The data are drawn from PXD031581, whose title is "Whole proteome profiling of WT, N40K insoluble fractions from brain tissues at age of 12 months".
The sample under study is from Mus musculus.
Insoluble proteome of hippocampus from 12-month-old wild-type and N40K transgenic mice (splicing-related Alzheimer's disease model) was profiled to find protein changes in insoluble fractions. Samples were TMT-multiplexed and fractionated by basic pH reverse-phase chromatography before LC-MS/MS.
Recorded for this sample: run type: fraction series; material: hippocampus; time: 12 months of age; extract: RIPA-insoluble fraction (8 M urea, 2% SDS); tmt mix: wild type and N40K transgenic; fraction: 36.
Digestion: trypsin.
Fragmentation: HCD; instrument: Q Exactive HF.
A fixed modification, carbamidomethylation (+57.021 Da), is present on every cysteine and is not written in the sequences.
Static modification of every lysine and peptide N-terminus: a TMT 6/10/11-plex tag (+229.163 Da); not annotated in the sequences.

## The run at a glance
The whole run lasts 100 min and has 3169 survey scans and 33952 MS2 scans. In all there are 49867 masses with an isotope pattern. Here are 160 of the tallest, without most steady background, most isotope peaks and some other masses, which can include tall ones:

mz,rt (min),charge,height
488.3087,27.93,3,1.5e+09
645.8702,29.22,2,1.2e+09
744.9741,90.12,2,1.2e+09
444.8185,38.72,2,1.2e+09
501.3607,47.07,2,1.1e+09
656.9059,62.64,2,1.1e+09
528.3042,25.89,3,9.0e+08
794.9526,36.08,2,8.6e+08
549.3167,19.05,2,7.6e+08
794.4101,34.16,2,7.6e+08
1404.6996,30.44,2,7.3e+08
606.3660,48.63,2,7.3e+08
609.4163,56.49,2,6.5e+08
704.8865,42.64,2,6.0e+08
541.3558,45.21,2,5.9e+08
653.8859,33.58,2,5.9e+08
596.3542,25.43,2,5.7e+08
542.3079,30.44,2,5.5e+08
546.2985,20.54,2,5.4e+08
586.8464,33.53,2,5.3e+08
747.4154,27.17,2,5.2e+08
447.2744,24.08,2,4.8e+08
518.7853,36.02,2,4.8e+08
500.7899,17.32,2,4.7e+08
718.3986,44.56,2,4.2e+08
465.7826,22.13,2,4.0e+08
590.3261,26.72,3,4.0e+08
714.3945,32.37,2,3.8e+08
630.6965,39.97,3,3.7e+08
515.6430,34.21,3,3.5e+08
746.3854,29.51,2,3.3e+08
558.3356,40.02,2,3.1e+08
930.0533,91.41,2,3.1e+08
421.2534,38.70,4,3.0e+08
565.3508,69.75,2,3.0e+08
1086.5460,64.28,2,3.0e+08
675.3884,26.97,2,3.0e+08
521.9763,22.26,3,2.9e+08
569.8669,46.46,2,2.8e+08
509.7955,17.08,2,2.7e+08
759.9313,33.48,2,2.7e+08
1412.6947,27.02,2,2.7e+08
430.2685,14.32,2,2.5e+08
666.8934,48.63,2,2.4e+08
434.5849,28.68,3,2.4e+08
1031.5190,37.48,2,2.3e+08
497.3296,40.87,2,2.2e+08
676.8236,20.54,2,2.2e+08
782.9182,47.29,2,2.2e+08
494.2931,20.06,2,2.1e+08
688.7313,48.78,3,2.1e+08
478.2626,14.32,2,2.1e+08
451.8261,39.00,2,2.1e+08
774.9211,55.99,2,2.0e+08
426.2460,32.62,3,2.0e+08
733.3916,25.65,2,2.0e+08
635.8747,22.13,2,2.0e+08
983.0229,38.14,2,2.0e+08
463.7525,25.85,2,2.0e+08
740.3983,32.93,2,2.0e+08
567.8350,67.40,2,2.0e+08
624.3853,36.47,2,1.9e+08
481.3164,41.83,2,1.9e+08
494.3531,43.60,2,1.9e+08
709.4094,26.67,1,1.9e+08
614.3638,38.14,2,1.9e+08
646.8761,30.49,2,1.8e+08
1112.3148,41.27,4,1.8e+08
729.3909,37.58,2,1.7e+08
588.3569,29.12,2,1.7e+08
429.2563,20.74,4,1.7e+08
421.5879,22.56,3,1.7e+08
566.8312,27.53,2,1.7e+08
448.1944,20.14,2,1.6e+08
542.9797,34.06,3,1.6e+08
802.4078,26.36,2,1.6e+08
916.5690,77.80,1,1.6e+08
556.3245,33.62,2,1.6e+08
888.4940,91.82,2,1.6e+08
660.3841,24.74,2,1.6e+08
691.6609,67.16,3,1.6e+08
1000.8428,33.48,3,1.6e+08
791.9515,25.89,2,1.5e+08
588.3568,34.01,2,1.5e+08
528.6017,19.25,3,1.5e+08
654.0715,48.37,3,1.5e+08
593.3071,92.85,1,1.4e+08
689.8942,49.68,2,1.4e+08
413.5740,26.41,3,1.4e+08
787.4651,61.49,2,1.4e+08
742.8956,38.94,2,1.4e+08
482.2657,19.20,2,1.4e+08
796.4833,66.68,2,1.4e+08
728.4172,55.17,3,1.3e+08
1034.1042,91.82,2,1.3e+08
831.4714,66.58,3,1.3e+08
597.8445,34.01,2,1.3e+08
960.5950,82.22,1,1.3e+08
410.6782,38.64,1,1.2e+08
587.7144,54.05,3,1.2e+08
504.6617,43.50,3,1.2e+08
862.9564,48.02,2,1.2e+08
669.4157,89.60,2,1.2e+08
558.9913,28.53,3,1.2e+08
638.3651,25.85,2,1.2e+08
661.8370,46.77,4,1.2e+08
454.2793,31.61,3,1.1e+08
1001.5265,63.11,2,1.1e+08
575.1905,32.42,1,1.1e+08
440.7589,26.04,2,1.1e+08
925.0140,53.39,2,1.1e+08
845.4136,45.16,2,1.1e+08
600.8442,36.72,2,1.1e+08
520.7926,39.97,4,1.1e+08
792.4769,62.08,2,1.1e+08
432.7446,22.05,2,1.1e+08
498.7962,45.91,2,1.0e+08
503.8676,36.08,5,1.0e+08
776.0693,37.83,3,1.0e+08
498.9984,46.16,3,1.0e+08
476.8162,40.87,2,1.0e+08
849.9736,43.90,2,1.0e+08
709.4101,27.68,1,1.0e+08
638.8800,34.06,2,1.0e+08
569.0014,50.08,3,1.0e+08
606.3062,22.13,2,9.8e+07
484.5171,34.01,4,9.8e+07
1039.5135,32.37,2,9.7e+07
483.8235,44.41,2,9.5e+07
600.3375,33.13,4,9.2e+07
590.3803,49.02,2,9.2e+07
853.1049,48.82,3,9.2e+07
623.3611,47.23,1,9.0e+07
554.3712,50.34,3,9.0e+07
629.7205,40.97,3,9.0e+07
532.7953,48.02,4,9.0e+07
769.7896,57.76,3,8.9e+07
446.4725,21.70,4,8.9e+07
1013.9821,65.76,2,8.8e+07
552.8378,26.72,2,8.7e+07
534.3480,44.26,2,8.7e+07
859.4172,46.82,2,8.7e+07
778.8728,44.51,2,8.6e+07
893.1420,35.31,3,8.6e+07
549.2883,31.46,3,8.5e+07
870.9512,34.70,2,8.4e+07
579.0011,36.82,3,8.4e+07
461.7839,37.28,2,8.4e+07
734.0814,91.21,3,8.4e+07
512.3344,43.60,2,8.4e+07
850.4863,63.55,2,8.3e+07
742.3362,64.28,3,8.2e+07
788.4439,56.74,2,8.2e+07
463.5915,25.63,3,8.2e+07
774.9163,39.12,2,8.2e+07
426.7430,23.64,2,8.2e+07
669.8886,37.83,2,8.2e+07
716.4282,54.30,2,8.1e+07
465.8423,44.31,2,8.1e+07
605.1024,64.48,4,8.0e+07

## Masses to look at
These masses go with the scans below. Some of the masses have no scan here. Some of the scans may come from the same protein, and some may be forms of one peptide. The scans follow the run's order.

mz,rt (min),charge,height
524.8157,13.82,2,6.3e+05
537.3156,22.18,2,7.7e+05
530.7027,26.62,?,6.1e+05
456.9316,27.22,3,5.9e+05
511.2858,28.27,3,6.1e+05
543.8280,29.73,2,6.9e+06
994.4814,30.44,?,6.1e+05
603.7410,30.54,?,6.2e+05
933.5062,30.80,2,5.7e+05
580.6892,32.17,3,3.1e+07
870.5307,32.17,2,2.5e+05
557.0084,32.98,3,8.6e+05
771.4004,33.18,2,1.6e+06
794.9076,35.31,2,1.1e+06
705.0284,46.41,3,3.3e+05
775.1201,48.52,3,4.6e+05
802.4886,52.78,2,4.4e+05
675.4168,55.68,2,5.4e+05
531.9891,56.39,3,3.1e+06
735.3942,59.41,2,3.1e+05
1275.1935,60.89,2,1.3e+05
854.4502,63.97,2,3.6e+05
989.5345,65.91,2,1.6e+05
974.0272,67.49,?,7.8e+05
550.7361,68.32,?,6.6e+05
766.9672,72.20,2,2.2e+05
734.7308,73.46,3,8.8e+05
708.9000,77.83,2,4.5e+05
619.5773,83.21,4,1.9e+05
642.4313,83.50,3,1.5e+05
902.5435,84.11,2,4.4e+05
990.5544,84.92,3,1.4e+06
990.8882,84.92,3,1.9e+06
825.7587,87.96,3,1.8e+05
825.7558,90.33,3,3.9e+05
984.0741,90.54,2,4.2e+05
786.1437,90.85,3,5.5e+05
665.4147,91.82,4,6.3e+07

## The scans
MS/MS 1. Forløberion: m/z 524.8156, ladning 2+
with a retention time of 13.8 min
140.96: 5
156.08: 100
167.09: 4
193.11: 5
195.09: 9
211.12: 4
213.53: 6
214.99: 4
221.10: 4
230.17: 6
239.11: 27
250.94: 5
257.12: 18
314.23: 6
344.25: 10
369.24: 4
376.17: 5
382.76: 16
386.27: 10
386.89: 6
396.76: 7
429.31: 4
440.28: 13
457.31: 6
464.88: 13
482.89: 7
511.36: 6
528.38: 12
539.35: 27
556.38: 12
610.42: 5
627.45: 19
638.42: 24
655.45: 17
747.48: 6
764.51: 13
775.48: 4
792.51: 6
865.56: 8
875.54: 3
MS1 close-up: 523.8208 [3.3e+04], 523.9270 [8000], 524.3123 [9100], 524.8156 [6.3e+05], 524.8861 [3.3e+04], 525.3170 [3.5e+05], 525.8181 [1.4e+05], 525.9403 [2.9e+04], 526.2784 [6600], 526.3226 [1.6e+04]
Best candidate: RAVVHTH - almost certain
From: Clathrin heavy chain 1 (Cltc, Q68FD5)
Annotation: [(156.08, "y1"), (257.12, "y2"), (386.27, "b1"), (457.31, "b2"), (556.38, "b3"), (655.45, "b4"), (792.51, "b5"), (396.76, "b5++"), (239.11, "y2-H2O"), (376.17, "y3-H2O"), (440.28, "b2-NH3"), (539.35, "b3-NH3"), (638.42, "b4-NH3"), (775.48, "b5-NH3"), (875.54, "b6-H2O"), (429.31, "a2"), (528.38, "a3"), (627.45, "a4"), (764.51, "a5"), (230.17, "tag ion")]

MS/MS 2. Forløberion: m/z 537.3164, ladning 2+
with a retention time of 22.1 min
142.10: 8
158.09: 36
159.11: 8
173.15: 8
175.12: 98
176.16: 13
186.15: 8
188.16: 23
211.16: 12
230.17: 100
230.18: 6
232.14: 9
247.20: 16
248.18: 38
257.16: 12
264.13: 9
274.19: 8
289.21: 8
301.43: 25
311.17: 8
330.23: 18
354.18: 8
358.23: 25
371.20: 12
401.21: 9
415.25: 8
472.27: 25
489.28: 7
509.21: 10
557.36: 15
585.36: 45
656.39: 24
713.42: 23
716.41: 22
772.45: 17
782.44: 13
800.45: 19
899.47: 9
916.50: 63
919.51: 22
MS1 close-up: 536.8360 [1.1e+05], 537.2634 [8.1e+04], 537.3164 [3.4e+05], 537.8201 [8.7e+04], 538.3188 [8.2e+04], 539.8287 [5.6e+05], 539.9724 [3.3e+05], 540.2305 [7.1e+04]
Best candidate: QGGLAGSVR - almost certain
From: Caveolae-associated protein 3 (Cavin3, Q91VJ2)
Annotation: [(175.12, "y1"), (274.19, "y2"), (489.28, "y5"), (716.41, "y8"), (358.23, "b1"), (415.25, "b2"), (472.27, "b3"), (585.36, "b4"), (656.39, "b5"), (713.42, "b6"), (800.45, "b7"), (158.09, "y1-NH3"), (257.16, "y2-NH3"), (401.21, "y4-NH3"), (782.44, "b7-H2O"), (330.23, "a1"), (557.36, "a4"), (772.45, "a7"), (230.17, "tag ion")]

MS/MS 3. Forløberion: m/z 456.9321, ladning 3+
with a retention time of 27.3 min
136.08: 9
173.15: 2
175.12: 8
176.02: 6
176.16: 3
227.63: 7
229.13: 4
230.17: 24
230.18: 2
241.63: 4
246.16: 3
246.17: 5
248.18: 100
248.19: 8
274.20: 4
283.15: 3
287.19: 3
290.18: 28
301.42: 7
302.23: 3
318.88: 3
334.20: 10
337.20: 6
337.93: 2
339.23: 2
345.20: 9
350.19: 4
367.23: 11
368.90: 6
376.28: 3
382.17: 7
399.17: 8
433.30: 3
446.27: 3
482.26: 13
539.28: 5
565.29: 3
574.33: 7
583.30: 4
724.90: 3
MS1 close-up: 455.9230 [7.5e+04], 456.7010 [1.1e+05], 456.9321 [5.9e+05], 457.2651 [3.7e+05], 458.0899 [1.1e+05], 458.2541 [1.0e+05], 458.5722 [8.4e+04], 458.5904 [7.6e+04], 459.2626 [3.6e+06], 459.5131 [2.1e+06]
Best candidate: DHTLVQTVAR - almost certain
From: Ribosomal RNA processing protein 1 homolog B (Rrp1b, Q91YK2)
Annotation: [(175.12, "y1"), (246.16, "y2"), (446.27, "y4"), (574.33, "y5"), (345.20, "b1"), (482.26, "b2"), (241.63, "b2++"), (583.30, "b3"), (229.13, "y2-NH3"), (565.29, "b3-H2O"), (283.15, "b3-H2O++"), (230.17, "tag ion")]

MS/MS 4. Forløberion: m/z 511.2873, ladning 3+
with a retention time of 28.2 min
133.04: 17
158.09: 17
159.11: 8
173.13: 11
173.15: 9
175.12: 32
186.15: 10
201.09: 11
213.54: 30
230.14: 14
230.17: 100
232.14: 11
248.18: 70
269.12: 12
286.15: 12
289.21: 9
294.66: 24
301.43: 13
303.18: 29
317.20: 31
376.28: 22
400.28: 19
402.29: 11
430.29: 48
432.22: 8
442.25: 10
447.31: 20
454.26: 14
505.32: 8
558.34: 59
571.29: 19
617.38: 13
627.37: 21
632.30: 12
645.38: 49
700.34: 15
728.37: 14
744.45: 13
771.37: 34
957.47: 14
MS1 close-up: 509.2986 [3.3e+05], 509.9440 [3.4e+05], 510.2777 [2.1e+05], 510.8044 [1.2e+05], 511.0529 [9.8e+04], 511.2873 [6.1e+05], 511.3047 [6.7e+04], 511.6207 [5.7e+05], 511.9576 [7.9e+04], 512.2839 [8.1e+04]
Best candidate: SLQSVAEERAGR - almost certain
From: Large ribosomal subunit protein eL15 (Rpl15, Q9CZM2)
Annotation: [(175.12, "y1"), (232.14, "y2"), (303.18, "y3"), (230.14, "y4++"), (294.66, "y5++"), (317.20, "b1"), (430.29, "b2"), (558.34, "b3"), (645.38, "b4"), (744.45, "b5"), (158.09, "y1-NH3"), (286.15, "y3-NH3"), (442.25, "y4-NH3"), (571.29, "y5-NH3"), (700.34, "y6-NH3"), (771.37, "y7-NH3"), (957.47, "y9-NH3"), (627.37, "b4-H2O"), (289.21, "a1"), (402.29, "a2"), (617.38, "a4"), (201.09, "int. AE"), (230.17, "tag ion")]

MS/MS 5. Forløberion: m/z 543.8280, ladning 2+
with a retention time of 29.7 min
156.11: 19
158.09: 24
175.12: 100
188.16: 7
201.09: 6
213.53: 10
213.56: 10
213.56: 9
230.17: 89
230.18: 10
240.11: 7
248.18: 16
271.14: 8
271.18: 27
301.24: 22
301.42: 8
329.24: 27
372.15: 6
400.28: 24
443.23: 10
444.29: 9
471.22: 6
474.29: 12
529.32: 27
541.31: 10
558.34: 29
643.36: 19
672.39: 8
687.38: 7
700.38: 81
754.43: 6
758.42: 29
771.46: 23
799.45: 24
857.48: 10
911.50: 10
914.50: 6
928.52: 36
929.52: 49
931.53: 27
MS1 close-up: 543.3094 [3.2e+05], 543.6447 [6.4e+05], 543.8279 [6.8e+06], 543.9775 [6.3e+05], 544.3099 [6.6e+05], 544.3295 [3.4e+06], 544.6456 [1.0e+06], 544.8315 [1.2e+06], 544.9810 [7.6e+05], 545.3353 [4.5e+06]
Best candidate: VAENGVLR - almost certain
From: Serine/threonine-protein kinase LMTK3 (Lmtk3, Q5XJV6)
Annotation: [(175.12, "y1"), (444.29, "y4"), (558.34, "y5"), (687.38, "y6"), (758.42, "y7"), (329.24, "b1"), (400.28, "b2"), (529.32, "b3"), (643.36, "b4"), (700.38, "b5"), (799.45, "b6"), (158.09, "y1-NH3"), (271.18, "y2-NH3"), (541.31, "y5-NH3"), (301.24, "a1"), (672.39, "a5"), (771.46, "a6"), (201.09, "int. AE"), (271.14, "int. NGV"), (372.15, "int. AENG"), (230.17, "tag ion")]

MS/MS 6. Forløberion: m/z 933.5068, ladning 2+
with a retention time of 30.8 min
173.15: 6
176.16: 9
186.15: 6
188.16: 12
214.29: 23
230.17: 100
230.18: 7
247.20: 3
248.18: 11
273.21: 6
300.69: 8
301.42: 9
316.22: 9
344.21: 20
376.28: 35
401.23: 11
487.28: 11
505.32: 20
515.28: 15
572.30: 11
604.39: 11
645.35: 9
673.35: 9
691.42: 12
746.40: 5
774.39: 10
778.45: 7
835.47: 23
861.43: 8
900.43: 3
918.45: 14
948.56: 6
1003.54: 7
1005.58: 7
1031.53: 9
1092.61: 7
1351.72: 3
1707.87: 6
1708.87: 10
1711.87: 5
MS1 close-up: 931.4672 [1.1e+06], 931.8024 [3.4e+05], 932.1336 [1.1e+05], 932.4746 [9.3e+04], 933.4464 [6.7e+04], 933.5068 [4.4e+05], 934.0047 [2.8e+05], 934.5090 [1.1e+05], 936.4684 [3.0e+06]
Best candidate: NGNGTTSGIGSSVEK - almost certain
From: Sodium channel protein type 8 subunit alpha (Scn8a, Q9WTU3)
Annotation: [(376.28, "y1"), (505.32, "y2"), (604.39, "y3"), (691.42, "y4"), (778.45, "y5"), (835.47, "y6"), (948.56, "y7"), (1005.58, "y8"), (1092.61, "y9"), (1351.72, "y12"), (344.21, "b1"), (401.23, "b2"), (515.28, "b3"), (572.30, "b4"), (673.35, "b5"), (774.39, "b6"), (861.43, "b7"), (918.45, "b8"), (1031.53, "b9"), (900.43, "b8-H2O"), (316.22, "a1"), (487.28, "a3"), (645.35, "a5"), (746.40, "a6"), (1003.54, "a9"), (230.17, "tag ion")]

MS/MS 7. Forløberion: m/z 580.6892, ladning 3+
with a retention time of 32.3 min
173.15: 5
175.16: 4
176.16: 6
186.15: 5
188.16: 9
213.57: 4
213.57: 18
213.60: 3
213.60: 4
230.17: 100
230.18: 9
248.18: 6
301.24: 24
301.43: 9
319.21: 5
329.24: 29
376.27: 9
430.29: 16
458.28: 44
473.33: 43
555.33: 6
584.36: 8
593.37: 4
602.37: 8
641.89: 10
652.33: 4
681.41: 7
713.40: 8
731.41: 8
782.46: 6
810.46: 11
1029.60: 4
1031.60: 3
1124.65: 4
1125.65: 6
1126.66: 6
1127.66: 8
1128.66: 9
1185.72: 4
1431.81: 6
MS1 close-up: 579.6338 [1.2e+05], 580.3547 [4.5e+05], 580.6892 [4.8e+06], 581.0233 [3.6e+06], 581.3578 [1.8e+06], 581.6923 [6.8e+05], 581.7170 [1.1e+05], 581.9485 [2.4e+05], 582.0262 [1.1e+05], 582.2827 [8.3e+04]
Best candidate: VEPPKEEPK - almost certain
From: Heat shock 70 kDa protein 4 (Hspa4, Q571M2)
Annotation: [(376.27, "y1"), (473.33, "y2"), (602.37, "y3"), (731.41, "y4"), (1185.72, "y6"), (593.37, "y6++"), (641.89, "y7++"), (329.24, "b1"), (458.28, "b2"), (555.33, "b3"), (584.36, "y3-H2O"), (713.40, "y4-H2O"), (301.24, "a1"), (430.29, "a2"), (681.41, "int. EPPK"), (810.46, "int. PPKEE"), (230.17, "tag ion")]

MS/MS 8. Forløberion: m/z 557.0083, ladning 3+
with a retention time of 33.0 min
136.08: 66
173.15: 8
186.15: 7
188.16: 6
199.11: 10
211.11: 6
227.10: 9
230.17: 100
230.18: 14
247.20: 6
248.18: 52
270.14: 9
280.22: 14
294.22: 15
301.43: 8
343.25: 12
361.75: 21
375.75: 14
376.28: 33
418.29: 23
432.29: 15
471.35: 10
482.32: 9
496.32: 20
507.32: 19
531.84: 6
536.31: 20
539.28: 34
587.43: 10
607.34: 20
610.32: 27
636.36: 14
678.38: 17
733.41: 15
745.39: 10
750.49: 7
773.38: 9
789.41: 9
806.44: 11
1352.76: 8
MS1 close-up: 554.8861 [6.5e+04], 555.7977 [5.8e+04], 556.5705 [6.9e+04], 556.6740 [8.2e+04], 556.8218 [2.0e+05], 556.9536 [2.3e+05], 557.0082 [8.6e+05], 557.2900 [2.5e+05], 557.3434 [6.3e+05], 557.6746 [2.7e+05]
Best candidate: KYIQAACK - almost certain
From: Clathrin heavy chain 1 (Cltc, Q68FD5)
Annotation: [(376.28, "y1"), (536.31, "y2"), (607.34, "y3"), (678.38, "y4"), (806.44, "y5"), (587.43, "b1"), (294.22, "b1++"), (750.49, "b2"), (375.75, "b2++"), (432.29, "b3++"), (496.32, "b4++"), (531.84, "b5++"), (789.41, "y5-NH3"), (136.08, "imm(Y)"), (230.17, "tag ion")]

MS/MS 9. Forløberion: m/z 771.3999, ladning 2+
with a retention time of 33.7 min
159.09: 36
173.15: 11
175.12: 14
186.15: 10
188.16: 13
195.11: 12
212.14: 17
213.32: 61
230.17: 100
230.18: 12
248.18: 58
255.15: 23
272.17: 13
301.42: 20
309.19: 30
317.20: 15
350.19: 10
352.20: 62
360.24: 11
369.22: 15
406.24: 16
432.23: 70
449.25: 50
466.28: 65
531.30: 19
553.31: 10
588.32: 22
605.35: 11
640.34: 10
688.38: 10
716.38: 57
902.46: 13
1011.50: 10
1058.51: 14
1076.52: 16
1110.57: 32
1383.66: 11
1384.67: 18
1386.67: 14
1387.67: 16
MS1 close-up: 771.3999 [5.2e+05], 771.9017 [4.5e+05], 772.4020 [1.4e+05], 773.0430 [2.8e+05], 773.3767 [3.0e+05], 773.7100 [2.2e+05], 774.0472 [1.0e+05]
Best candidate: SDVGQWSSPPPR - almost certain
From: Complement decay-accelerating factor, GPI-anchored (Cd55, Q61475)
Annotation: [(175.12, "y1"), (272.17, "y2"), (369.22, "y3"), (466.28, "y4"), (553.31, "y5"), (640.34, "y6"), (1011.50, "y9"), (1110.57, "y10"), (317.20, "b1"), (432.23, "b2"), (531.30, "b3"), (588.32, "b4"), (716.38, "b5"), (902.46, "b6"), (1076.52, "b8"), (255.15, "y2-NH3"), (352.20, "y3-NH3"), (449.25, "y4-NH3"), (1058.51, "b8-H2O"), (688.38, "a5"), (195.11, "int. PP"), (159.09, "imm(W)"), (230.17, "tag ion")]

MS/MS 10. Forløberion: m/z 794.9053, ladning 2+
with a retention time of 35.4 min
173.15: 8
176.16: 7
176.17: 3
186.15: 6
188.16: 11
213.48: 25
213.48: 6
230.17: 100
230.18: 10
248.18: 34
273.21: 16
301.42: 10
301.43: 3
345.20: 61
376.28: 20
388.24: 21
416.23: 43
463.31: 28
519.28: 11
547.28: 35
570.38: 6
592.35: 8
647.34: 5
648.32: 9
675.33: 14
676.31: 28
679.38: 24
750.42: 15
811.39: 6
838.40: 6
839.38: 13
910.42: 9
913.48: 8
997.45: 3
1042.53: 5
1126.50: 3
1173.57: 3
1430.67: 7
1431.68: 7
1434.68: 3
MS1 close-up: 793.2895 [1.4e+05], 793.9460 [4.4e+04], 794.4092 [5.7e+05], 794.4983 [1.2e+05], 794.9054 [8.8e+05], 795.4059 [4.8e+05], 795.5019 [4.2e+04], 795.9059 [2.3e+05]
Best candidate: DAMQ(deam)YASESK - almost certain
From: Clathrin heavy chain 1 (Cltc, Q68FD5)
Annotation: [(376.28, "y1"), (463.31, "y2"), (592.35, "y3"), (679.38, "y4"), (750.42, "y5"), (913.48, "y6"), (1042.53, "y7"), (1173.57, "y8"), (345.20, "b1"), (416.23, "b2"), (547.28, "b3"), (676.31, "b4"), (839.38, "b5"), (910.42, "b6"), (997.45, "b7"), (1126.50, "b8"), (388.24, "a2"), (519.28, "a3"), (648.32, "a4"), (811.39, "a5"), (230.17, "tag ion")]

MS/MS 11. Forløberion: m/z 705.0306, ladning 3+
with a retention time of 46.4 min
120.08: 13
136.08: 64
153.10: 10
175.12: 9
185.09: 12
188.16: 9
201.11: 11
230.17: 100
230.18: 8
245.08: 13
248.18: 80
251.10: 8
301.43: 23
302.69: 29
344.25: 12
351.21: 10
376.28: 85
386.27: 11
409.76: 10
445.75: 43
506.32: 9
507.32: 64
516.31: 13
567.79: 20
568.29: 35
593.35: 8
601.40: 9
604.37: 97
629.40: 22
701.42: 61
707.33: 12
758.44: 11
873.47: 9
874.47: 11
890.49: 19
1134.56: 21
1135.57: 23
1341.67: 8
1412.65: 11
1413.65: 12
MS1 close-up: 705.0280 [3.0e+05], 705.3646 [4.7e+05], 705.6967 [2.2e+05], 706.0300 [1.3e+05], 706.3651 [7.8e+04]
Best candidate: RFIEDEDYDPPMK - almost certain
From: Histone-lysine N-methyltransferase 2A (Kmt2a, P55200)
Annotation: [(376.28, "y1"), (507.32, "y2"), (604.37, "y3"), (302.69, "y3++"), (701.42, "y4"), (351.21, "y4++"), (386.27, "b1"), (890.49, "b5"), (445.75, "b5++"), (1134.56, "b7"), (567.79, "b7++"), (1412.65, "b9"), (516.31, "b2-NH3"), (629.40, "b3-NH3"), (758.44, "b4-NH3"), (873.47, "b5-NH3"), (245.08, "int. ED"), (120.08, "imm(F)"), (136.08, "imm(Y)"), (230.17, "tag ion"), (1135.57, "b7 M+1"), (1413.65, "b9 M+1")]

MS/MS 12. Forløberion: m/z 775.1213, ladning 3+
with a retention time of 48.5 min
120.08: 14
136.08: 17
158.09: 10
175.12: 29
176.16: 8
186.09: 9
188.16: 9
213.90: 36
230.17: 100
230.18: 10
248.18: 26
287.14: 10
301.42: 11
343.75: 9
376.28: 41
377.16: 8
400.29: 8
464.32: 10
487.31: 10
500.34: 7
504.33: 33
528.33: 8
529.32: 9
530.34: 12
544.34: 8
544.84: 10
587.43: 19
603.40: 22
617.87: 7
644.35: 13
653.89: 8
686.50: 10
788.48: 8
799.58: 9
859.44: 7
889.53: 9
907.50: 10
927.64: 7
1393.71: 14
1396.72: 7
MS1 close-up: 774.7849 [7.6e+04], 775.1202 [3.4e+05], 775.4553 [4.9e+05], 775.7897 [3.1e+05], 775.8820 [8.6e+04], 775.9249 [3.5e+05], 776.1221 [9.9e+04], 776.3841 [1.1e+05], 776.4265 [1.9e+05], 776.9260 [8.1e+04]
Best candidate: KVIQCFAETGQVQK - almost certain
From: Clathrin heavy chain 1 (Cltc, Q68FD5)
Annotation: [(376.28, "y1"), (504.33, "y2"), (603.40, "y3"), (788.48, "y5"), (889.53, "y6"), (1396.72, "y10"), (587.43, "b1"), (686.50, "b2"), (343.75, "b2++"), (799.58, "b3"), (400.29, "b3++"), (927.64, "b4"), (464.32, "b4++"), (544.34, "b5++"), (617.87, "b6++"), (487.31, "y2-NH3"), (287.14, "int. TGQ"), (120.08, "imm(F)"), (230.17, "tag ion"), (544.84, "b5++ M+1")]

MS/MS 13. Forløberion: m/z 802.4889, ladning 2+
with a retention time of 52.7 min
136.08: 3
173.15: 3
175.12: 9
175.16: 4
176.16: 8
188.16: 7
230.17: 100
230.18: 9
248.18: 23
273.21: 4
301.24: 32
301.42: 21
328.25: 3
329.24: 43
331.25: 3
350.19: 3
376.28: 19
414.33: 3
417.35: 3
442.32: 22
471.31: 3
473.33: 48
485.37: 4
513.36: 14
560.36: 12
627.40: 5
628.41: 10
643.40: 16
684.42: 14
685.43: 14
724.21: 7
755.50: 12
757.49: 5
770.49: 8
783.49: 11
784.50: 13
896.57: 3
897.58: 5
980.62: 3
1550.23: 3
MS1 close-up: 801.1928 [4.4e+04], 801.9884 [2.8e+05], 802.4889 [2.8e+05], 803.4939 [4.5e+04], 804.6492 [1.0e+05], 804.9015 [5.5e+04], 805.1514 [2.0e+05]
Best candidate: VLANGVLM(ox)SPK isolated at M+1 - almost certain
From: Serine/threonine-protein kinase LMTK3 (Lmtk3, Q5XJV6)
Annotation: [(376.28, "y1"), (473.33, "y2"), (560.36, "y3"), (329.24, "b1"), (442.32, "b2"), (513.36, "b3"), (627.40, "b4"), (684.42, "b5"), (783.49, "b6"), (896.57, "b7"), (643.40, "y4-CH4SO"), (301.24, "a1"), (414.33, "a2"), (485.37, "a3"), (755.50, "a6"), (230.17, "tag ion"), (628.41, "b4 M+1"), (685.43, "b5 M+1"), (784.50, "b6 M+1"), (897.58, "b7 M+1")]

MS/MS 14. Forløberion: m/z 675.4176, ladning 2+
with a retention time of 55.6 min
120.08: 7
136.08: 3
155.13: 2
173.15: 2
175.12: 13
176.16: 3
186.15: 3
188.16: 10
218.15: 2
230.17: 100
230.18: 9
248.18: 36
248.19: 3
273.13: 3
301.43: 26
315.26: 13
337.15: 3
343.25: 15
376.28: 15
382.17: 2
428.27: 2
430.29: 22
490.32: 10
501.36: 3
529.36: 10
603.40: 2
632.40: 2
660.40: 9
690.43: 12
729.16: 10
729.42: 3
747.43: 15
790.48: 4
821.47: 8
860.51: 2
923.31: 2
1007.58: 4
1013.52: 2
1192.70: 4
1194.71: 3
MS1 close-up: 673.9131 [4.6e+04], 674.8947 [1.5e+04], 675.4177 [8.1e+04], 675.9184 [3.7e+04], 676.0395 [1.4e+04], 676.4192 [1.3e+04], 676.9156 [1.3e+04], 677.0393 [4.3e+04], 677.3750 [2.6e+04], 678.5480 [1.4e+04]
Best candidate: LSVMSINK - almost certain
From: Oxysterol-binding protein (Osbpl7, A2A716)
Annotation: [(376.28, "y1"), (490.32, "y2"), (603.40, "y3"), (690.43, "y4"), (821.47, "y5"), (1007.58, "y7"), (343.25, "b1"), (430.29, "b2"), (529.36, "b3"), (660.40, "b4"), (747.43, "b5"), (860.51, "b6"), (729.42, "b5-H2O"), (315.26, "a1"), (501.36, "a3"), (632.40, "a4"), (230.17, "tag ion")]

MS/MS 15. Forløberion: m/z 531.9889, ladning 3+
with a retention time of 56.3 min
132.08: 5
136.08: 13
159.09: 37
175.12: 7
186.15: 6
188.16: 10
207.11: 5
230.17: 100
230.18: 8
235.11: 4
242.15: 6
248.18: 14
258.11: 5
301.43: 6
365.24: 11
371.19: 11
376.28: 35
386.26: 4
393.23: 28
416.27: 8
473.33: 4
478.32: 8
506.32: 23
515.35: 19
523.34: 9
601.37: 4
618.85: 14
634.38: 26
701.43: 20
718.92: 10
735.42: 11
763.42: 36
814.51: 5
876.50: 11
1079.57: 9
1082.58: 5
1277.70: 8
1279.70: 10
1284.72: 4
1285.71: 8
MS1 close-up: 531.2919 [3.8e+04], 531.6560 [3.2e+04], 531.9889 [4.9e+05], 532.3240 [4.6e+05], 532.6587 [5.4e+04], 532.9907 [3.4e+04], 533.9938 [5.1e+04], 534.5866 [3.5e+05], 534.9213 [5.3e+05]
Best candidate: YIQELWRK - almost certain
From: Large ribosomal subunit protein eL15 (Rpl15, Q9CZM2)
Annotation: [(376.28, "y1"), (416.27, "y4++"), (601.37, "y7++"), (393.23, "b1"), (506.32, "b2"), (634.38, "b3"), (763.42, "b4"), (876.50, "b5"), (515.35, "y2-NH3"), (701.43, "y3-NH3"), (814.51, "y4-NH3"), (365.24, "a1"), (478.32, "a2"), (735.42, "a4"), (242.15, "int. IQ"), (258.11, "int. QE"), (371.19, "int. IQE"), (136.08, "imm(Y)"), (159.09, "imm(W)"), (230.17, "tag ion")]

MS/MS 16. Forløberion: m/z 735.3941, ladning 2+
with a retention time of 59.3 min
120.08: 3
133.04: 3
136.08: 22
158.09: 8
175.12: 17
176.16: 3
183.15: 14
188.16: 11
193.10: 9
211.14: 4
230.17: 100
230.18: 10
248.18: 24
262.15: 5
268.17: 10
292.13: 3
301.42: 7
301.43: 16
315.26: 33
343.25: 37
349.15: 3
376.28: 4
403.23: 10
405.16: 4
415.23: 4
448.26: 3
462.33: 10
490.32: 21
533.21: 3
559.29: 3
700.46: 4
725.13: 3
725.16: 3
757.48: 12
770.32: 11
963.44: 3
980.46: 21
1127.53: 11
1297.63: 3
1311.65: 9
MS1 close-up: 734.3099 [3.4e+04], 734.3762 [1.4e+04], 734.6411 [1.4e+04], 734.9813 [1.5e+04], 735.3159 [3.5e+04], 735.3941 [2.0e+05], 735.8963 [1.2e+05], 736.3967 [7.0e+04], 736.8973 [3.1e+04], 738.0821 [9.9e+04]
Best candidate: LFPIGYQCSR - almost certain
From: Histone-lysine N-methyltransferase 2A (Kmt2a, P55200) (or a close relative)
Annotation: [(175.12, "y1"), (262.15, "y2"), (770.32, "y6"), (980.46, "y8"), (1127.53, "y9"), (343.25, "b1"), (490.32, "b2"), (700.46, "b4"), (757.48, "b5"), (158.09, "y1-NH3"), (405.16, "y3-NH3"), (533.21, "y4-NH3"), (963.44, "y8-NH3"), (315.26, "a1"), (462.33, "a2"), (183.15, "int. PI-CO"), (211.14, "int. PI"), (268.17, "int. PIG"), (292.13, "int. YQ"), (349.15, "int. GYQ"), (415.23, "int. FPIG"), (559.29, "int. PIGYQ"), (120.08, "imm(F)"), (133.04, "imm(C(cam))"), (136.08, "imm(Y)"), (230.17, "tag ion")]

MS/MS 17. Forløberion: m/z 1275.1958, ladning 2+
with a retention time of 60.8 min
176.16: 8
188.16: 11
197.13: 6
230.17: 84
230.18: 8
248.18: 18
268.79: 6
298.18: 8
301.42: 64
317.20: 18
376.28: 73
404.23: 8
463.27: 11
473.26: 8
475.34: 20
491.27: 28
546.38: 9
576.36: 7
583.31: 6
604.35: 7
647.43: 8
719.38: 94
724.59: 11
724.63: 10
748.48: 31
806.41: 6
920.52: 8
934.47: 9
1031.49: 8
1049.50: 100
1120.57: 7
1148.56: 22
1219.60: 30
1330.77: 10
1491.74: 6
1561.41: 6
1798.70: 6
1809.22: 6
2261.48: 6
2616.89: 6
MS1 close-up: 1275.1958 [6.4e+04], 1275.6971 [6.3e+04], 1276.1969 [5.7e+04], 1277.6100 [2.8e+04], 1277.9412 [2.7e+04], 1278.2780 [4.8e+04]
Best candidate: SSSLDSGADVAPVTLGDTTAVK - almost certain
From: Histone-lysine N-methyltransferase 2A (Kmt2a, P55200)
Annotation: [(376.28, "y1"), (475.34, "y2"), (546.38, "y3"), (647.43, "y4"), (748.48, "y5"), (920.52, "y7"), (1330.77, "y11"), (317.20, "b1"), (404.23, "b2"), (491.27, "b3"), (604.35, "b4"), (719.38, "b5"), (806.41, "b6"), (934.47, "b8"), (1049.50, "b9"), (1148.56, "b10"), (1219.60, "b11"), (473.26, "b3-H2O"), (1031.49, "b9-H2O"), (463.27, "a3"), (576.36, "a4"), (1120.57, "a10"), (197.13, "int. PV"), (298.18, "int. PVT"), (583.31, "int. PVTLGD"), (230.17, "tag ion")]

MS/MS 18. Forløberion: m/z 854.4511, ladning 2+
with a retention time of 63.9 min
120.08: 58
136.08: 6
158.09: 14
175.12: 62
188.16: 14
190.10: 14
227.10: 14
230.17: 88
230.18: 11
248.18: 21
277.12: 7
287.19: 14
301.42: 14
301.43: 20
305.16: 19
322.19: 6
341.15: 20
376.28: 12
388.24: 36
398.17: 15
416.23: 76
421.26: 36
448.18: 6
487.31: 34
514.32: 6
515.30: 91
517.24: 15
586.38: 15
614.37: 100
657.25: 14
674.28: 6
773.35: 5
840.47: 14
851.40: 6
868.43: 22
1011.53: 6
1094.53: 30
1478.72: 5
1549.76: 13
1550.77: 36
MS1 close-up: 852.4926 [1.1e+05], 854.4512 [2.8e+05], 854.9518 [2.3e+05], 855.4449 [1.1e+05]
Best candidate: GEVVPENGFEVFR - almost certain
From: Histone-lysine N-methyltransferase 2A (Kmt2a, P55200)
Annotation: [(175.12, "y1"), (322.19, "y2"), (421.26, "y3"), (868.43, "y7"), (1094.53, "y9"), (287.19, "b1"), (416.23, "b2"), (515.30, "b3"), (614.37, "b4"), (840.47, "b6"), (1011.53, "b8"), (158.09, "y1-NH3"), (305.16, "y2-NH3"), (851.40, "y7-NH3"), (388.24, "a2"), (487.31, "a3"), (586.38, "a4"), (227.10, "int. PE"), (277.12, "int. FE"), (341.15, "int. PEN"), (398.17, "int. PENG"), (448.18, "int. ENGF"), (674.28, "int. PENGFE"), (120.08, "imm(F)"), (230.17, "tag ion")]

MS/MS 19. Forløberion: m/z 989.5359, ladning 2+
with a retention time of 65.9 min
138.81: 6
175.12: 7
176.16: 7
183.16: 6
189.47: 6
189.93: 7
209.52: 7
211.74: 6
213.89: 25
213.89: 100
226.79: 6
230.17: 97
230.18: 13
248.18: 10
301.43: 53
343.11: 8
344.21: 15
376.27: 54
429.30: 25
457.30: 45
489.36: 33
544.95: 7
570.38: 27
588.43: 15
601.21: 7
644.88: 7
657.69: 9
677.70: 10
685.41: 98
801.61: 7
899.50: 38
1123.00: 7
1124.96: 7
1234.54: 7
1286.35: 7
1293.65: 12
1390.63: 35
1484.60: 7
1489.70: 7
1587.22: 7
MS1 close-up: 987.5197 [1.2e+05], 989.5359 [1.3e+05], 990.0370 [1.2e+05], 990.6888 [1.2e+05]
Best candidate: GGLLDVDCSEDVIK - almost certain
From: Clathrin heavy chain 1 (Cltc, Q68FD5)
Annotation: [(376.27, "y1"), (489.36, "y2"), (588.43, "y3"), (1293.65, "y9"), (344.21, "b2"), (457.30, "b3"), (570.38, "b4"), (685.41, "b5"), (899.50, "b7"), (1390.63, "b11"), (1489.70, "b12"), (429.30, "a3"), (230.17, "tag ion")]

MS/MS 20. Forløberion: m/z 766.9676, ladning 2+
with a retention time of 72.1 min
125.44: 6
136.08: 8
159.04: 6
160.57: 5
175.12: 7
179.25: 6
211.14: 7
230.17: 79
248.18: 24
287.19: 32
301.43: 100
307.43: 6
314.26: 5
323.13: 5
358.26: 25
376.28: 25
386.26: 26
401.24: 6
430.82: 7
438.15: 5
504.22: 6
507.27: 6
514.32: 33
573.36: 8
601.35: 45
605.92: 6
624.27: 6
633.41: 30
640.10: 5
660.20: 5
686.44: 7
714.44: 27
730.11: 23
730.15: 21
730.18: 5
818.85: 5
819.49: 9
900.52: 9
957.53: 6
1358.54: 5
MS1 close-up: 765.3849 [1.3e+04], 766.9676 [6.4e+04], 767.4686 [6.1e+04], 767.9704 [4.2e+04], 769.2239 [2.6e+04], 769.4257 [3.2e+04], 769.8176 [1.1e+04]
Best candidate: GVQSLWGSLK - almost certain
From: Amyloid beta precursor protein binding family B member 1 (Apbb1, Q9QXJ1)
Annotation: [(376.28, "y1"), (633.41, "y4"), (819.49, "y5"), (287.19, "b1"), (386.26, "b2"), (514.32, "b3"), (601.35, "b4"), (714.44, "b5"), (900.52, "b6"), (957.53, "b7"), (358.26, "a2"), (573.36, "a4"), (686.44, "a5"), (230.17, "tag ion")]

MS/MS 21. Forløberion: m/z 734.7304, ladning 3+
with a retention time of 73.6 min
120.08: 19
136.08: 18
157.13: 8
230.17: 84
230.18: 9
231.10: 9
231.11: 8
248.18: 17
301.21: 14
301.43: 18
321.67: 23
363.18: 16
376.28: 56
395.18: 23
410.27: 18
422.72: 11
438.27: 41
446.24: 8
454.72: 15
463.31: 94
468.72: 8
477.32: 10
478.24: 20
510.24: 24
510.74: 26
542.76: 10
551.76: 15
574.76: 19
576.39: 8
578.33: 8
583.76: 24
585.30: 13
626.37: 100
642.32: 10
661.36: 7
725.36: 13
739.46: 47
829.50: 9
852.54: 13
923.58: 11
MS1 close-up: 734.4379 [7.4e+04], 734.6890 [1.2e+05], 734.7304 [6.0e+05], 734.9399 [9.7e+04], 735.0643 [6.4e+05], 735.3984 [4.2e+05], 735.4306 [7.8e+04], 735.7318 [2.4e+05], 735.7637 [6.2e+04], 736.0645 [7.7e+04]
Best candidate: AHM(ox)GM(ox)FTELAILYSK - almost certain
From: Clathrin heavy chain 1 (Cltc, Q68FD5)
Annotation: [(376.28, "y1"), (463.31, "y2"), (626.37, "y3"), (739.46, "y4"), (852.54, "y5"), (923.58, "y6"), (301.21, "b1"), (438.27, "b2"), (585.30, "b3"), (642.32, "b4"), (321.67, "b4++"), (395.18, "b5++"), (468.72, "b6++"), (583.76, "b8++"), (578.33, "b4-CH4SO"), (725.36, "b5-CH4SO"), (510.24, "b7-H2O++"), (574.76, "b8-H2O++"), (410.27, "a2"), (231.10, "int. TE"), (120.08, "imm(F)"), (136.08, "imm(Y)"), (230.17, "tag ion"), (510.74, "b7-H2O++ M+1")]

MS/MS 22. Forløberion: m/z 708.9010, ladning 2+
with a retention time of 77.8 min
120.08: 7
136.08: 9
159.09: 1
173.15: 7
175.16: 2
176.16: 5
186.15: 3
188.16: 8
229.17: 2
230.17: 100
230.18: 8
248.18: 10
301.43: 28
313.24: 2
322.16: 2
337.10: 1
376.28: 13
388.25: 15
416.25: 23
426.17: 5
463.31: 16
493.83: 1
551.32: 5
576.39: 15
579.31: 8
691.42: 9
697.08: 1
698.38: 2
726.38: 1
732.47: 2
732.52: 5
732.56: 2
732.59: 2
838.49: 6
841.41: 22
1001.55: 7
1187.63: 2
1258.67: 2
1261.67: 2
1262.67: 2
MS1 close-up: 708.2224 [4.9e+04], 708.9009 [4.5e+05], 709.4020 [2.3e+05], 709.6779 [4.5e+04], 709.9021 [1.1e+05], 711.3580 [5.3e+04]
Best candidate: WYFDLSK - almost certain
From: Amyloid beta precursor like protein 2 (Cdebp, Q61482)
Annotation: [(376.28, "y1"), (463.31, "y2"), (576.39, "y3"), (691.42, "y4"), (838.49, "y5"), (1001.55, "y6"), (416.25, "b1"), (579.31, "b2"), (726.38, "b3"), (841.41, "b4"), (388.25, "a1"), (551.32, "a2"), (698.38, "a3"), (426.17, "int. YFD"), (120.08, "imm(F)"), (136.08, "imm(Y)"), (159.09, "imm(W)"), (230.17, "tag ion")]

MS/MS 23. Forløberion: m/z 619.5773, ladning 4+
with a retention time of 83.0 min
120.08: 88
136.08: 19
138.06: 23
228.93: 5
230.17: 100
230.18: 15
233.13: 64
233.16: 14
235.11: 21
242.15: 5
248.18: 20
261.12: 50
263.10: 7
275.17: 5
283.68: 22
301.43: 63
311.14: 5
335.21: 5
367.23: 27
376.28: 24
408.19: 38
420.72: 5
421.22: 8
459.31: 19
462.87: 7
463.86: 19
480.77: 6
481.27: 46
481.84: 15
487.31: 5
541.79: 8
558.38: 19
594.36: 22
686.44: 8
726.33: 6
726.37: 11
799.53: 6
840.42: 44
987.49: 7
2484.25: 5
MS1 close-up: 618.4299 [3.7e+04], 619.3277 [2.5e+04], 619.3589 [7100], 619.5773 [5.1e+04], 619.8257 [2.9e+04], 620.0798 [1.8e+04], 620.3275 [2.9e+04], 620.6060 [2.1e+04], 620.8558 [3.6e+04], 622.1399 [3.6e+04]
Best candidate: HNIMDFAM(ox)PYFIQVM(ox)K - highly likely
From: Clathrin heavy chain 1 (Cltc, Q68FD5)
Annotation: [(376.28, "y1"), (367.23, "b1"), (481.27, "b2"), (594.36, "b3"), (840.42, "b5"), (420.72, "b5++"), (987.49, "b6"), (459.31, "y2-CH4SO"), (558.38, "y3-CH4SO"), (686.44, "y4-CH4SO"), (799.53, "y5-CH4SO"), (408.19, "int. PYF"), (120.08, "imm(F)"), (136.08, "imm(Y)"), (230.17, "tag ion")]

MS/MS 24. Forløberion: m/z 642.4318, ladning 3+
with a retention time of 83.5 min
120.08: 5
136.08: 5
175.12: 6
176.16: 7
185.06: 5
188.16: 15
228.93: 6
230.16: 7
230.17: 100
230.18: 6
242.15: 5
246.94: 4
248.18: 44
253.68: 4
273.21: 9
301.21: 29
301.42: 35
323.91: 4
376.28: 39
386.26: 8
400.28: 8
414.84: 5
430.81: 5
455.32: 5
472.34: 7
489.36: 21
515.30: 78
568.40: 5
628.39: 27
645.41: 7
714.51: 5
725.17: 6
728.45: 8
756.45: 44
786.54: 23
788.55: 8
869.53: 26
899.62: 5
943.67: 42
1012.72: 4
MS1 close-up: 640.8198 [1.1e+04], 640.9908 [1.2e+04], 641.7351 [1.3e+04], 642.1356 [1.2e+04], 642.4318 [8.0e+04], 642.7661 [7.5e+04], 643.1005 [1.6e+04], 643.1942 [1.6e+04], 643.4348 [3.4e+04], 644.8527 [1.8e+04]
Best candidate: AVDLQILPKIK - almost certain
From: Large ribosomal subunit protein eL6 (Rpl6, P47911)
Annotation: [(376.28, "y1"), (489.36, "y2"), (943.67, "y4"), (472.34, "y4++"), (301.21, "b1"), (400.28, "b2"), (515.30, "b3"), (628.39, "b4"), (756.45, "b5"), (869.53, "b6"), (273.21, "a1"), (728.45, "a5"), (242.15, "int. LQ"), (455.32, "int. PK"), (568.40, "int. LPK"), (230.17, "tag ion")]

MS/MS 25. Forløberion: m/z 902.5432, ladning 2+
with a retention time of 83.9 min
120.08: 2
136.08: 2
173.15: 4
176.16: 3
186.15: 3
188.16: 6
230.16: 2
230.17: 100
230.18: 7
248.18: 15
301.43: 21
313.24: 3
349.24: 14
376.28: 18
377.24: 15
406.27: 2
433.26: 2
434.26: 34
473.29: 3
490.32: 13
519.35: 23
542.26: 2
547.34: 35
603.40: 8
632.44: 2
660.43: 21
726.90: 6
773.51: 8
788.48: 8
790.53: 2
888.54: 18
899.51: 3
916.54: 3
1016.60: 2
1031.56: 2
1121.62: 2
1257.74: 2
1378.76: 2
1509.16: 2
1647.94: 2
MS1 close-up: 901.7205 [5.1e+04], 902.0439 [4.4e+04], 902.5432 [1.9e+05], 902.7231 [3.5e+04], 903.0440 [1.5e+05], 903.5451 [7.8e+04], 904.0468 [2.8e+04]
Best candidate: FGILLDQGQLNK - almost certain
From: Clathrin heavy chain 1 (Cltc, Q68FD5)
Annotation: [(376.28, "y1"), (490.32, "y2"), (603.40, "y3"), (788.48, "y5"), (916.54, "y6"), (1031.56, "y7"), (1257.74, "y9"), (377.24, "b1"), (434.26, "b2"), (547.34, "b3"), (660.43, "b4"), (773.51, "b5"), (888.54, "b6"), (1016.60, "b7"), (473.29, "y2-NH3"), (899.51, "y6-NH3"), (349.24, "a1"), (406.27, "a2"), (519.35, "a3"), (632.44, "a4"), (120.08, "imm(F)"), (230.17, "tag ion")]

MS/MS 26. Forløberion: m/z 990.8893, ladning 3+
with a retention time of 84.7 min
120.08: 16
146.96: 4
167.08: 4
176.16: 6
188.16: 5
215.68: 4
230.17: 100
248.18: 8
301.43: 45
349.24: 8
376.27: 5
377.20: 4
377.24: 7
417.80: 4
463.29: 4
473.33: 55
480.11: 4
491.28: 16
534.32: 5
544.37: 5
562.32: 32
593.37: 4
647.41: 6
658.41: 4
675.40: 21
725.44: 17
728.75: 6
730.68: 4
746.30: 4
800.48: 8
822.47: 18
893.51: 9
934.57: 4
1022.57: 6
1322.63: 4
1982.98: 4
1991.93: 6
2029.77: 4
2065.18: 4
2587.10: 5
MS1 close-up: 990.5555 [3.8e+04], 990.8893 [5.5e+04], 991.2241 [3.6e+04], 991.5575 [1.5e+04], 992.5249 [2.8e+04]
Best candidate: FNALFAQGNYSEAAKVAANAPK isolated at M+1 - highly likely
From: Clathrin heavy chain 1 (Cltc, Q68FD5)
Annotation: [(376.27, "y1"), (473.33, "y2"), (544.37, "y3"), (658.41, "y4"), (800.48, "y6"), (377.24, "b1"), (491.28, "b2"), (562.32, "b3"), (675.40, "b4"), (822.47, "b5"), (893.51, "b6"), (349.24, "a1"), (463.29, "a2"), (534.32, "a3"), (647.41, "a4"), (120.08, "imm(F)"), (230.17, "tag ion")]

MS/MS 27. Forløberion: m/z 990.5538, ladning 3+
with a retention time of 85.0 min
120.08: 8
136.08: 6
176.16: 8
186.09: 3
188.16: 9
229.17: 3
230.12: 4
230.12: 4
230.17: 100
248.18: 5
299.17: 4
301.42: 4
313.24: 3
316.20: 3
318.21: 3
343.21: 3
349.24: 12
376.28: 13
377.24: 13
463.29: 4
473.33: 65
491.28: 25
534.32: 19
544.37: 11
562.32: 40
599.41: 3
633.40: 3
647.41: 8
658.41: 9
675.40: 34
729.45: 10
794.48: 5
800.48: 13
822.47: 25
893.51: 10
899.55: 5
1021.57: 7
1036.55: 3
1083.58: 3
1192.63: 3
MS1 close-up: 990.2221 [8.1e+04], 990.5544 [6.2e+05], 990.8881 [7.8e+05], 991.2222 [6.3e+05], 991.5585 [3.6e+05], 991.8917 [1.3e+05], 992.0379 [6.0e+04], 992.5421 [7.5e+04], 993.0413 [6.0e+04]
Best candidate: FNALFAQGNYSEAAKVAANAPK - almost certain
From: Clathrin heavy chain 1 (Cltc, Q68FD5)
Annotation: [(376.28, "y1"), (473.33, "y2"), (544.37, "y3"), (658.41, "y4"), (729.45, "y5"), (800.48, "y6"), (899.55, "y7"), (377.24, "b1"), (491.28, "b2"), (562.32, "b3"), (675.40, "b4"), (822.47, "b5"), (893.51, "b6"), (1021.57, "b7"), (1192.63, "b9"), (349.24, "a1"), (463.29, "a2"), (534.32, "a3"), (647.41, "a4"), (794.48, "a5"), (186.09, "int. NA"), (299.17, "int. NAL"), (599.41, "int. AAKV"), (120.08, "imm(F)"), (136.08, "imm(Y)"), (230.17, "tag ion")]

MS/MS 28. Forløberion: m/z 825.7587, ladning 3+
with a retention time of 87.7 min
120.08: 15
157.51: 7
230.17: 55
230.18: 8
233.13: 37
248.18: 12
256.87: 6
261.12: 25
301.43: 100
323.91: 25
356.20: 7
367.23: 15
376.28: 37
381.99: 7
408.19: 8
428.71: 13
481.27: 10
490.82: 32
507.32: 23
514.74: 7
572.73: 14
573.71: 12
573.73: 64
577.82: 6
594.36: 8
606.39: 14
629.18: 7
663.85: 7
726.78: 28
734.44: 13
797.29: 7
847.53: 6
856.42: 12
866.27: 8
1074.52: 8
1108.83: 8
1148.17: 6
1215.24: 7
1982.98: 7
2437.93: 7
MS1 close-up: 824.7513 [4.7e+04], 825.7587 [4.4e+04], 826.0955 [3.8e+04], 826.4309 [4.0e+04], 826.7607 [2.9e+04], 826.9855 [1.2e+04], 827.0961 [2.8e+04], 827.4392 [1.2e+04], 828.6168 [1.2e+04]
The same neutral mass as scan 23, in a different charge state, but 5 min later. A modification may sit on another residue here, which would move the fragments between the two sites. Recurring here: that scan's b1, b2, b3 and y1.
Best candidate: HNIM(ox)DFAM(ox)PYFIQVMK - almost certain
From: Clathrin heavy chain 1 (Cltc, Q68FD5)
Annotation: [(376.28, "y1"), (507.32, "y2"), (606.39, "y3"), (734.44, "y4"), (847.53, "y5"), (367.23, "b1"), (481.27, "b2"), (594.36, "b3"), (856.42, "b5"), (428.71, "b5++"), (1074.52, "b7"), (408.19, "int. PYF"), (120.08, "imm(F)"), (230.17, "tag ion")]

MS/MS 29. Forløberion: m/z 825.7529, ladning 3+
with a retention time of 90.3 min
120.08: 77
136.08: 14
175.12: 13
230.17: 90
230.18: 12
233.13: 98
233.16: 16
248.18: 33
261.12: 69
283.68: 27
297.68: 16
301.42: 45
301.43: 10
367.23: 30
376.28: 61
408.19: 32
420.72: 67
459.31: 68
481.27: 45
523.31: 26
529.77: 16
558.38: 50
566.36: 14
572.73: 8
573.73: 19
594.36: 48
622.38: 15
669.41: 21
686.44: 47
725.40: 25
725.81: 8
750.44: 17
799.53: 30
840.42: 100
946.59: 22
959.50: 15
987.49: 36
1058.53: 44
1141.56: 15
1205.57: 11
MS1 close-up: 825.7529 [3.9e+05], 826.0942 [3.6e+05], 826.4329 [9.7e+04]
The same precursor as scan 28, but 3 min later. A modification may sit on another residue here, which would move the fragments between the two sites. Shared peaks include scan 28's b1, b2, b3 and y1.
Best candidate: HNIMDFAM(ox)PYFIQVM(ox)K - highly likely
From: Clathrin heavy chain 1 (Cltc, Q68FD5)
Annotation: [(376.28, "y1"), (523.31, "y2"), (622.38, "y3"), (750.44, "y4"), (367.23, "b1"), (481.27, "b2"), (594.36, "b3"), (297.68, "b3++"), (725.40, "b4"), (840.42, "b5"), (420.72, "b5++"), (987.49, "b6"), (1058.53, "b7"), (529.77, "b7++"), (1205.57, "b8"), (459.31, "y2-CH4SO"), (558.38, "y3-CH4SO"), (686.44, "y4-CH4SO"), (799.53, "y5-CH4SO"), (946.59, "y6-CH4SO"), (1141.56, "b8-CH4SO"), (566.36, "a3"), (959.50, "a6"), (233.13, "int. PY-CO"), (261.12, "int. PY"), (408.19, "int. PYF"), (120.08, "imm(F)"), (136.08, "imm(Y)"), (230.17, "tag ion")]

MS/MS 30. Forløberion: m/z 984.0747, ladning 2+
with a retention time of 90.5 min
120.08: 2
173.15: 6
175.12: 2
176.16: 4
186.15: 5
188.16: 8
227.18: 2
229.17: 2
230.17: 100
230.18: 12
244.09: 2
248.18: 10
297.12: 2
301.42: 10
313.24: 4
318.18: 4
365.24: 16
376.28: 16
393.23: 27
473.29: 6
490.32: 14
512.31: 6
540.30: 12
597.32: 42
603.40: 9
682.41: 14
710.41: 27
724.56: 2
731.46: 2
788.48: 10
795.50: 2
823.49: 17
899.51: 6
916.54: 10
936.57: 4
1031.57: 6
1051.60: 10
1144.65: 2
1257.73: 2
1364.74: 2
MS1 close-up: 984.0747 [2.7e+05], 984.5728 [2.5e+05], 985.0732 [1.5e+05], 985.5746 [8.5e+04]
Against scan 25, this peptide measures about 163.06 Da heavier. Recurring here: scan 25's y1, y2, y3, y5, y6, y7 and y9. Moved by the same mass: that scan's b1 to 540.30 (b2 here), b2 to 597.32 (b3 here), b3 to 710.41 (b4 here), b4 to 823.49 (b5 here), b5 to 936.57 (b6 here).
Best candidate: YFGILLDQGQLNK - almost certain
From: Clathrin heavy chain 1 (Cltc, Q68FD5)
Annotation: [(376.28, "y1"), (490.32, "y2"), (603.40, "y3"), (731.46, "y4"), (788.48, "y5"), (916.54, "y6"), (1031.57, "y7"), (1144.65, "y8"), (1257.73, "y9"), (393.23, "b1"), (540.30, "b2"), (597.32, "b3"), (710.41, "b4"), (823.49, "b5"), (936.57, "b6"), (1051.60, "b7"), (1364.74, "b10"), (473.29, "y2-NH3"), (899.51, "y6-NH3"), (365.24, "a1"), (512.31, "a2"), (682.41, "a4"), (795.50, "a5"), (227.18, "int. IL"), (244.09, "int. DQ"), (318.18, "int. FGI"), (120.08, "imm(F)"), (230.17, "tag ion")]

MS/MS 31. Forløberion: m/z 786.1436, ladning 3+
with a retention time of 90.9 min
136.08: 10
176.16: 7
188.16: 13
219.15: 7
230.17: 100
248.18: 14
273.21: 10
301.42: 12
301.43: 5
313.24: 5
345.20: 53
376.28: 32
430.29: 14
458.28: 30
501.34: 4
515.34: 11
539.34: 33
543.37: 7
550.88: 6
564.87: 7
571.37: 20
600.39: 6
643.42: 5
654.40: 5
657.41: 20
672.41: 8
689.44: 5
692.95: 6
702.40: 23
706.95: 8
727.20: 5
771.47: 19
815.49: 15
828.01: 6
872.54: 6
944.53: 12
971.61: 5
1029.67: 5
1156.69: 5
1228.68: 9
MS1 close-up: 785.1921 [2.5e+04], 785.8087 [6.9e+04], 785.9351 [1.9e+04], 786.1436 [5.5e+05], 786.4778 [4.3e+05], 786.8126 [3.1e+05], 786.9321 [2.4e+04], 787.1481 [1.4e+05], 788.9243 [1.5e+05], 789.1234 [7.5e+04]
Best candidate: DIITKVANVELYYK - almost certain
From: Clathrin heavy chain 1 (Cltc, Q68FD5)
Annotation: [(376.28, "y1"), (539.34, "y2"), (702.40, "y3"), (815.49, "y4"), (944.53, "y5"), (1228.68, "y8"), (345.20, "b1"), (458.28, "b2"), (571.37, "b3"), (672.41, "b4"), (1029.67, "b5"), (515.34, "b5++"), (564.87, "b6++"), (600.39, "b7++"), (657.41, "b8++"), (706.95, "b9++"), (771.47, "b10++"), (828.01, "b11++"), (654.40, "b4-H2O"), (430.29, "a2"), (543.37, "a3"), (136.08, "imm(Y)"), (230.17, "tag ion")]

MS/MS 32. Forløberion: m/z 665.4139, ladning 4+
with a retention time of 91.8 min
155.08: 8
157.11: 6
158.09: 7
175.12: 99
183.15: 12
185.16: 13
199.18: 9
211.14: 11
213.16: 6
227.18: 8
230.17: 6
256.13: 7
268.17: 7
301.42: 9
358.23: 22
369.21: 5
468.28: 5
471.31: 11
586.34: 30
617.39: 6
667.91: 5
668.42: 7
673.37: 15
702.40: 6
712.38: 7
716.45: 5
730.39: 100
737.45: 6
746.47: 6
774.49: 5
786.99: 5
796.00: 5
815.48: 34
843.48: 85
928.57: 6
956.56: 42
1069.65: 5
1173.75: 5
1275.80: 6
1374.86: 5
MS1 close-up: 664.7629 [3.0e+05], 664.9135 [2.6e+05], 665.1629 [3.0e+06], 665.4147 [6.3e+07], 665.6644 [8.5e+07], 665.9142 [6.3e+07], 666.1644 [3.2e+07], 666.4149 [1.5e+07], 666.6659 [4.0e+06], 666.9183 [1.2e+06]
Best candidate: QLDSGLLLVTGPLVINRVPLRR - highly likely
From: Large ribosomal subunit protein eL6 (Rpl6, P47911)
Annotation: [(175.12, "y1"), (358.23, "b1"), (471.31, "b2"), (586.34, "b3"), (673.37, "b4"), (730.39, "b5"), (843.48, "b6"), (956.56, "b7"), (1069.65, "b8"), (157.11, "y1-H2O"), (158.09, "y1-NH3"), (737.45, "y13-NH3++"), (786.99, "y14-NH3++"), (712.38, "b5-H2O"), (702.40, "a5"), (815.48, "a6"), (928.57, "a7"), (155.08, "int. GP"), (183.15, "int. PL-CO"), (185.16, "int. LV-CO"), (199.18, "int. LL-CO"), (211.14, "int. PL"), (213.16, "int. LV"), (227.18, "int. LL"), (256.13, "int. TGP"), (268.17, "int. GPL"), (369.21, "int. TGPL"), (230.17, "tag ion")]

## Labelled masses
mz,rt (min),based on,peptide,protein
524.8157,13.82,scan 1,RAVVHTH,Cltc
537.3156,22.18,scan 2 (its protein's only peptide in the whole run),QGGLAGSVR,Cavin3 (rests on one peptide)
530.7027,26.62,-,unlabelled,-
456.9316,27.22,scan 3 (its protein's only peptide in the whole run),DHTLVQTVAR,Rrp1b (rests on one peptide)
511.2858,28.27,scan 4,SLQSVAEERAGR,Rpl15
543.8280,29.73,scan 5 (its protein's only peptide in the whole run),VAENGVLR,Lmtk3 (rests on one peptide)
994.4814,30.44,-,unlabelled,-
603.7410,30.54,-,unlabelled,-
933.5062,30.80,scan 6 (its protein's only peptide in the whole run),NGNGTTSGIGSSVEK,Scn8a (rests on one peptide)
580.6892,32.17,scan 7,VEPPKEEPK,Hspa4
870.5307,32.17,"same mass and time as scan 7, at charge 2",VEPPKEEPK,Hspa4
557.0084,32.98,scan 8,KYIQAACK,Cltc
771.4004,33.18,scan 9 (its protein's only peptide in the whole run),SDVGQWSSPPPR,Cd55 (rests on one peptide)
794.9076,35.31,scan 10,DAMQ(deam)YASESK,Cltc
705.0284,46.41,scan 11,RFIEDEDYDPPMK,Kmt2a
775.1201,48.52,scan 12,KVIQCFAETGQVQK,Cltc
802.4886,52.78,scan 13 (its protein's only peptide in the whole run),VLANGVLM(ox)SPK isolated at M+1,Lmtk3 (rests on one peptide)
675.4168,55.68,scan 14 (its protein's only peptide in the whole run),LSVMSINK,Osbpl7 (rests on one peptide)
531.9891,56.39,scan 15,YIQELWRK,Rpl15
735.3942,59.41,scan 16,LFPIGYQCSR,Kmt2a (or a close relative)
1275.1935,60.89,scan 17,SSSLDSGADVAPVTLGDTTAVK,Kmt2a
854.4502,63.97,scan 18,GEVVPENGFEVFR,Kmt2a
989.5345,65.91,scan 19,GGLLDVDCSEDVIK,Cltc
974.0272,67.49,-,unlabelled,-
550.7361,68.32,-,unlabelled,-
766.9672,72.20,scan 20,GVQSLWGSLK,Apbb1
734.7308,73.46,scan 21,AHM(ox)GM(ox)FTELAILYSK,Cltc
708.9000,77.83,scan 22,WYFDLSK,Cdebp
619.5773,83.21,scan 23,HNIMDFAM(ox)PYFIQVM(ox)K,Cltc
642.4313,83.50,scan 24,AVDLQILPKIK,Rpl6
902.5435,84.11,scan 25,FGILLDQGQLNK,Cltc
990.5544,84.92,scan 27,FNALFAQGNYSEAAKVAANAPK,Cltc
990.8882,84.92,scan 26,FNALFAQGNYSEAAKVAANAPK isolated at M+1,Cltc
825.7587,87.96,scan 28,HNIM(ox)DFAM(ox)PYFIQVMK,Cltc
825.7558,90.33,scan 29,HNIMDFAM(ox)PYFIQVM(ox)K,Cltc
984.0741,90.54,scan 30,YFGILLDQGQLNK,Cltc
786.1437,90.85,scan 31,DIITKVANVELYYK,Cltc
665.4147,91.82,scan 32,QLDSGLLLVTGPLVINRVPLRR,Rpl6

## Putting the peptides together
- Scans 1, 8, 10, 12, 19, 21, 23, 25, 26, 27, 28, 29, 30 and 31: 11 peptides of Clathrin heavy chain 1 (Cltc, Q68FD5). These scans cover residues 368-389, 417-429, 487-500, 638-644, 730-737, 817-830, 1312-1326, 1393-1406, 1536-1545 and 1589-1604 of its 1675 residues.
- Scans 4 and 15: 2 peptides of Large ribosomal subunit protein eL15 (Rpl15, Q9CZM2). These scans cover residues 6-13 and 97-108 of its 204 residues.
- Scans 5 and 13: 2 peptides of Serine/threonine-protein kinase LMTK3 (Lmtk3, Q5XJV6). These scans cover residues 969-979 and 984-991 of its 1424 residues.
- Scans 11, 16, 17 and 18: 4 peptides of Histone-lysine N-methyltransferase 2A (Kmt2a, P55200). These scans cover residues 425-437, 933-954, 1985-1997 and 2046-2055 of its 3966 residues. 1 of the peptides could also come from a close relative.
- Scans 24 and 32: 2 peptides of Large ribosomal subunit protein eL6 (Rpl6, P47911). These scans cover residues 175-196 and 260-270 of its 296 residues.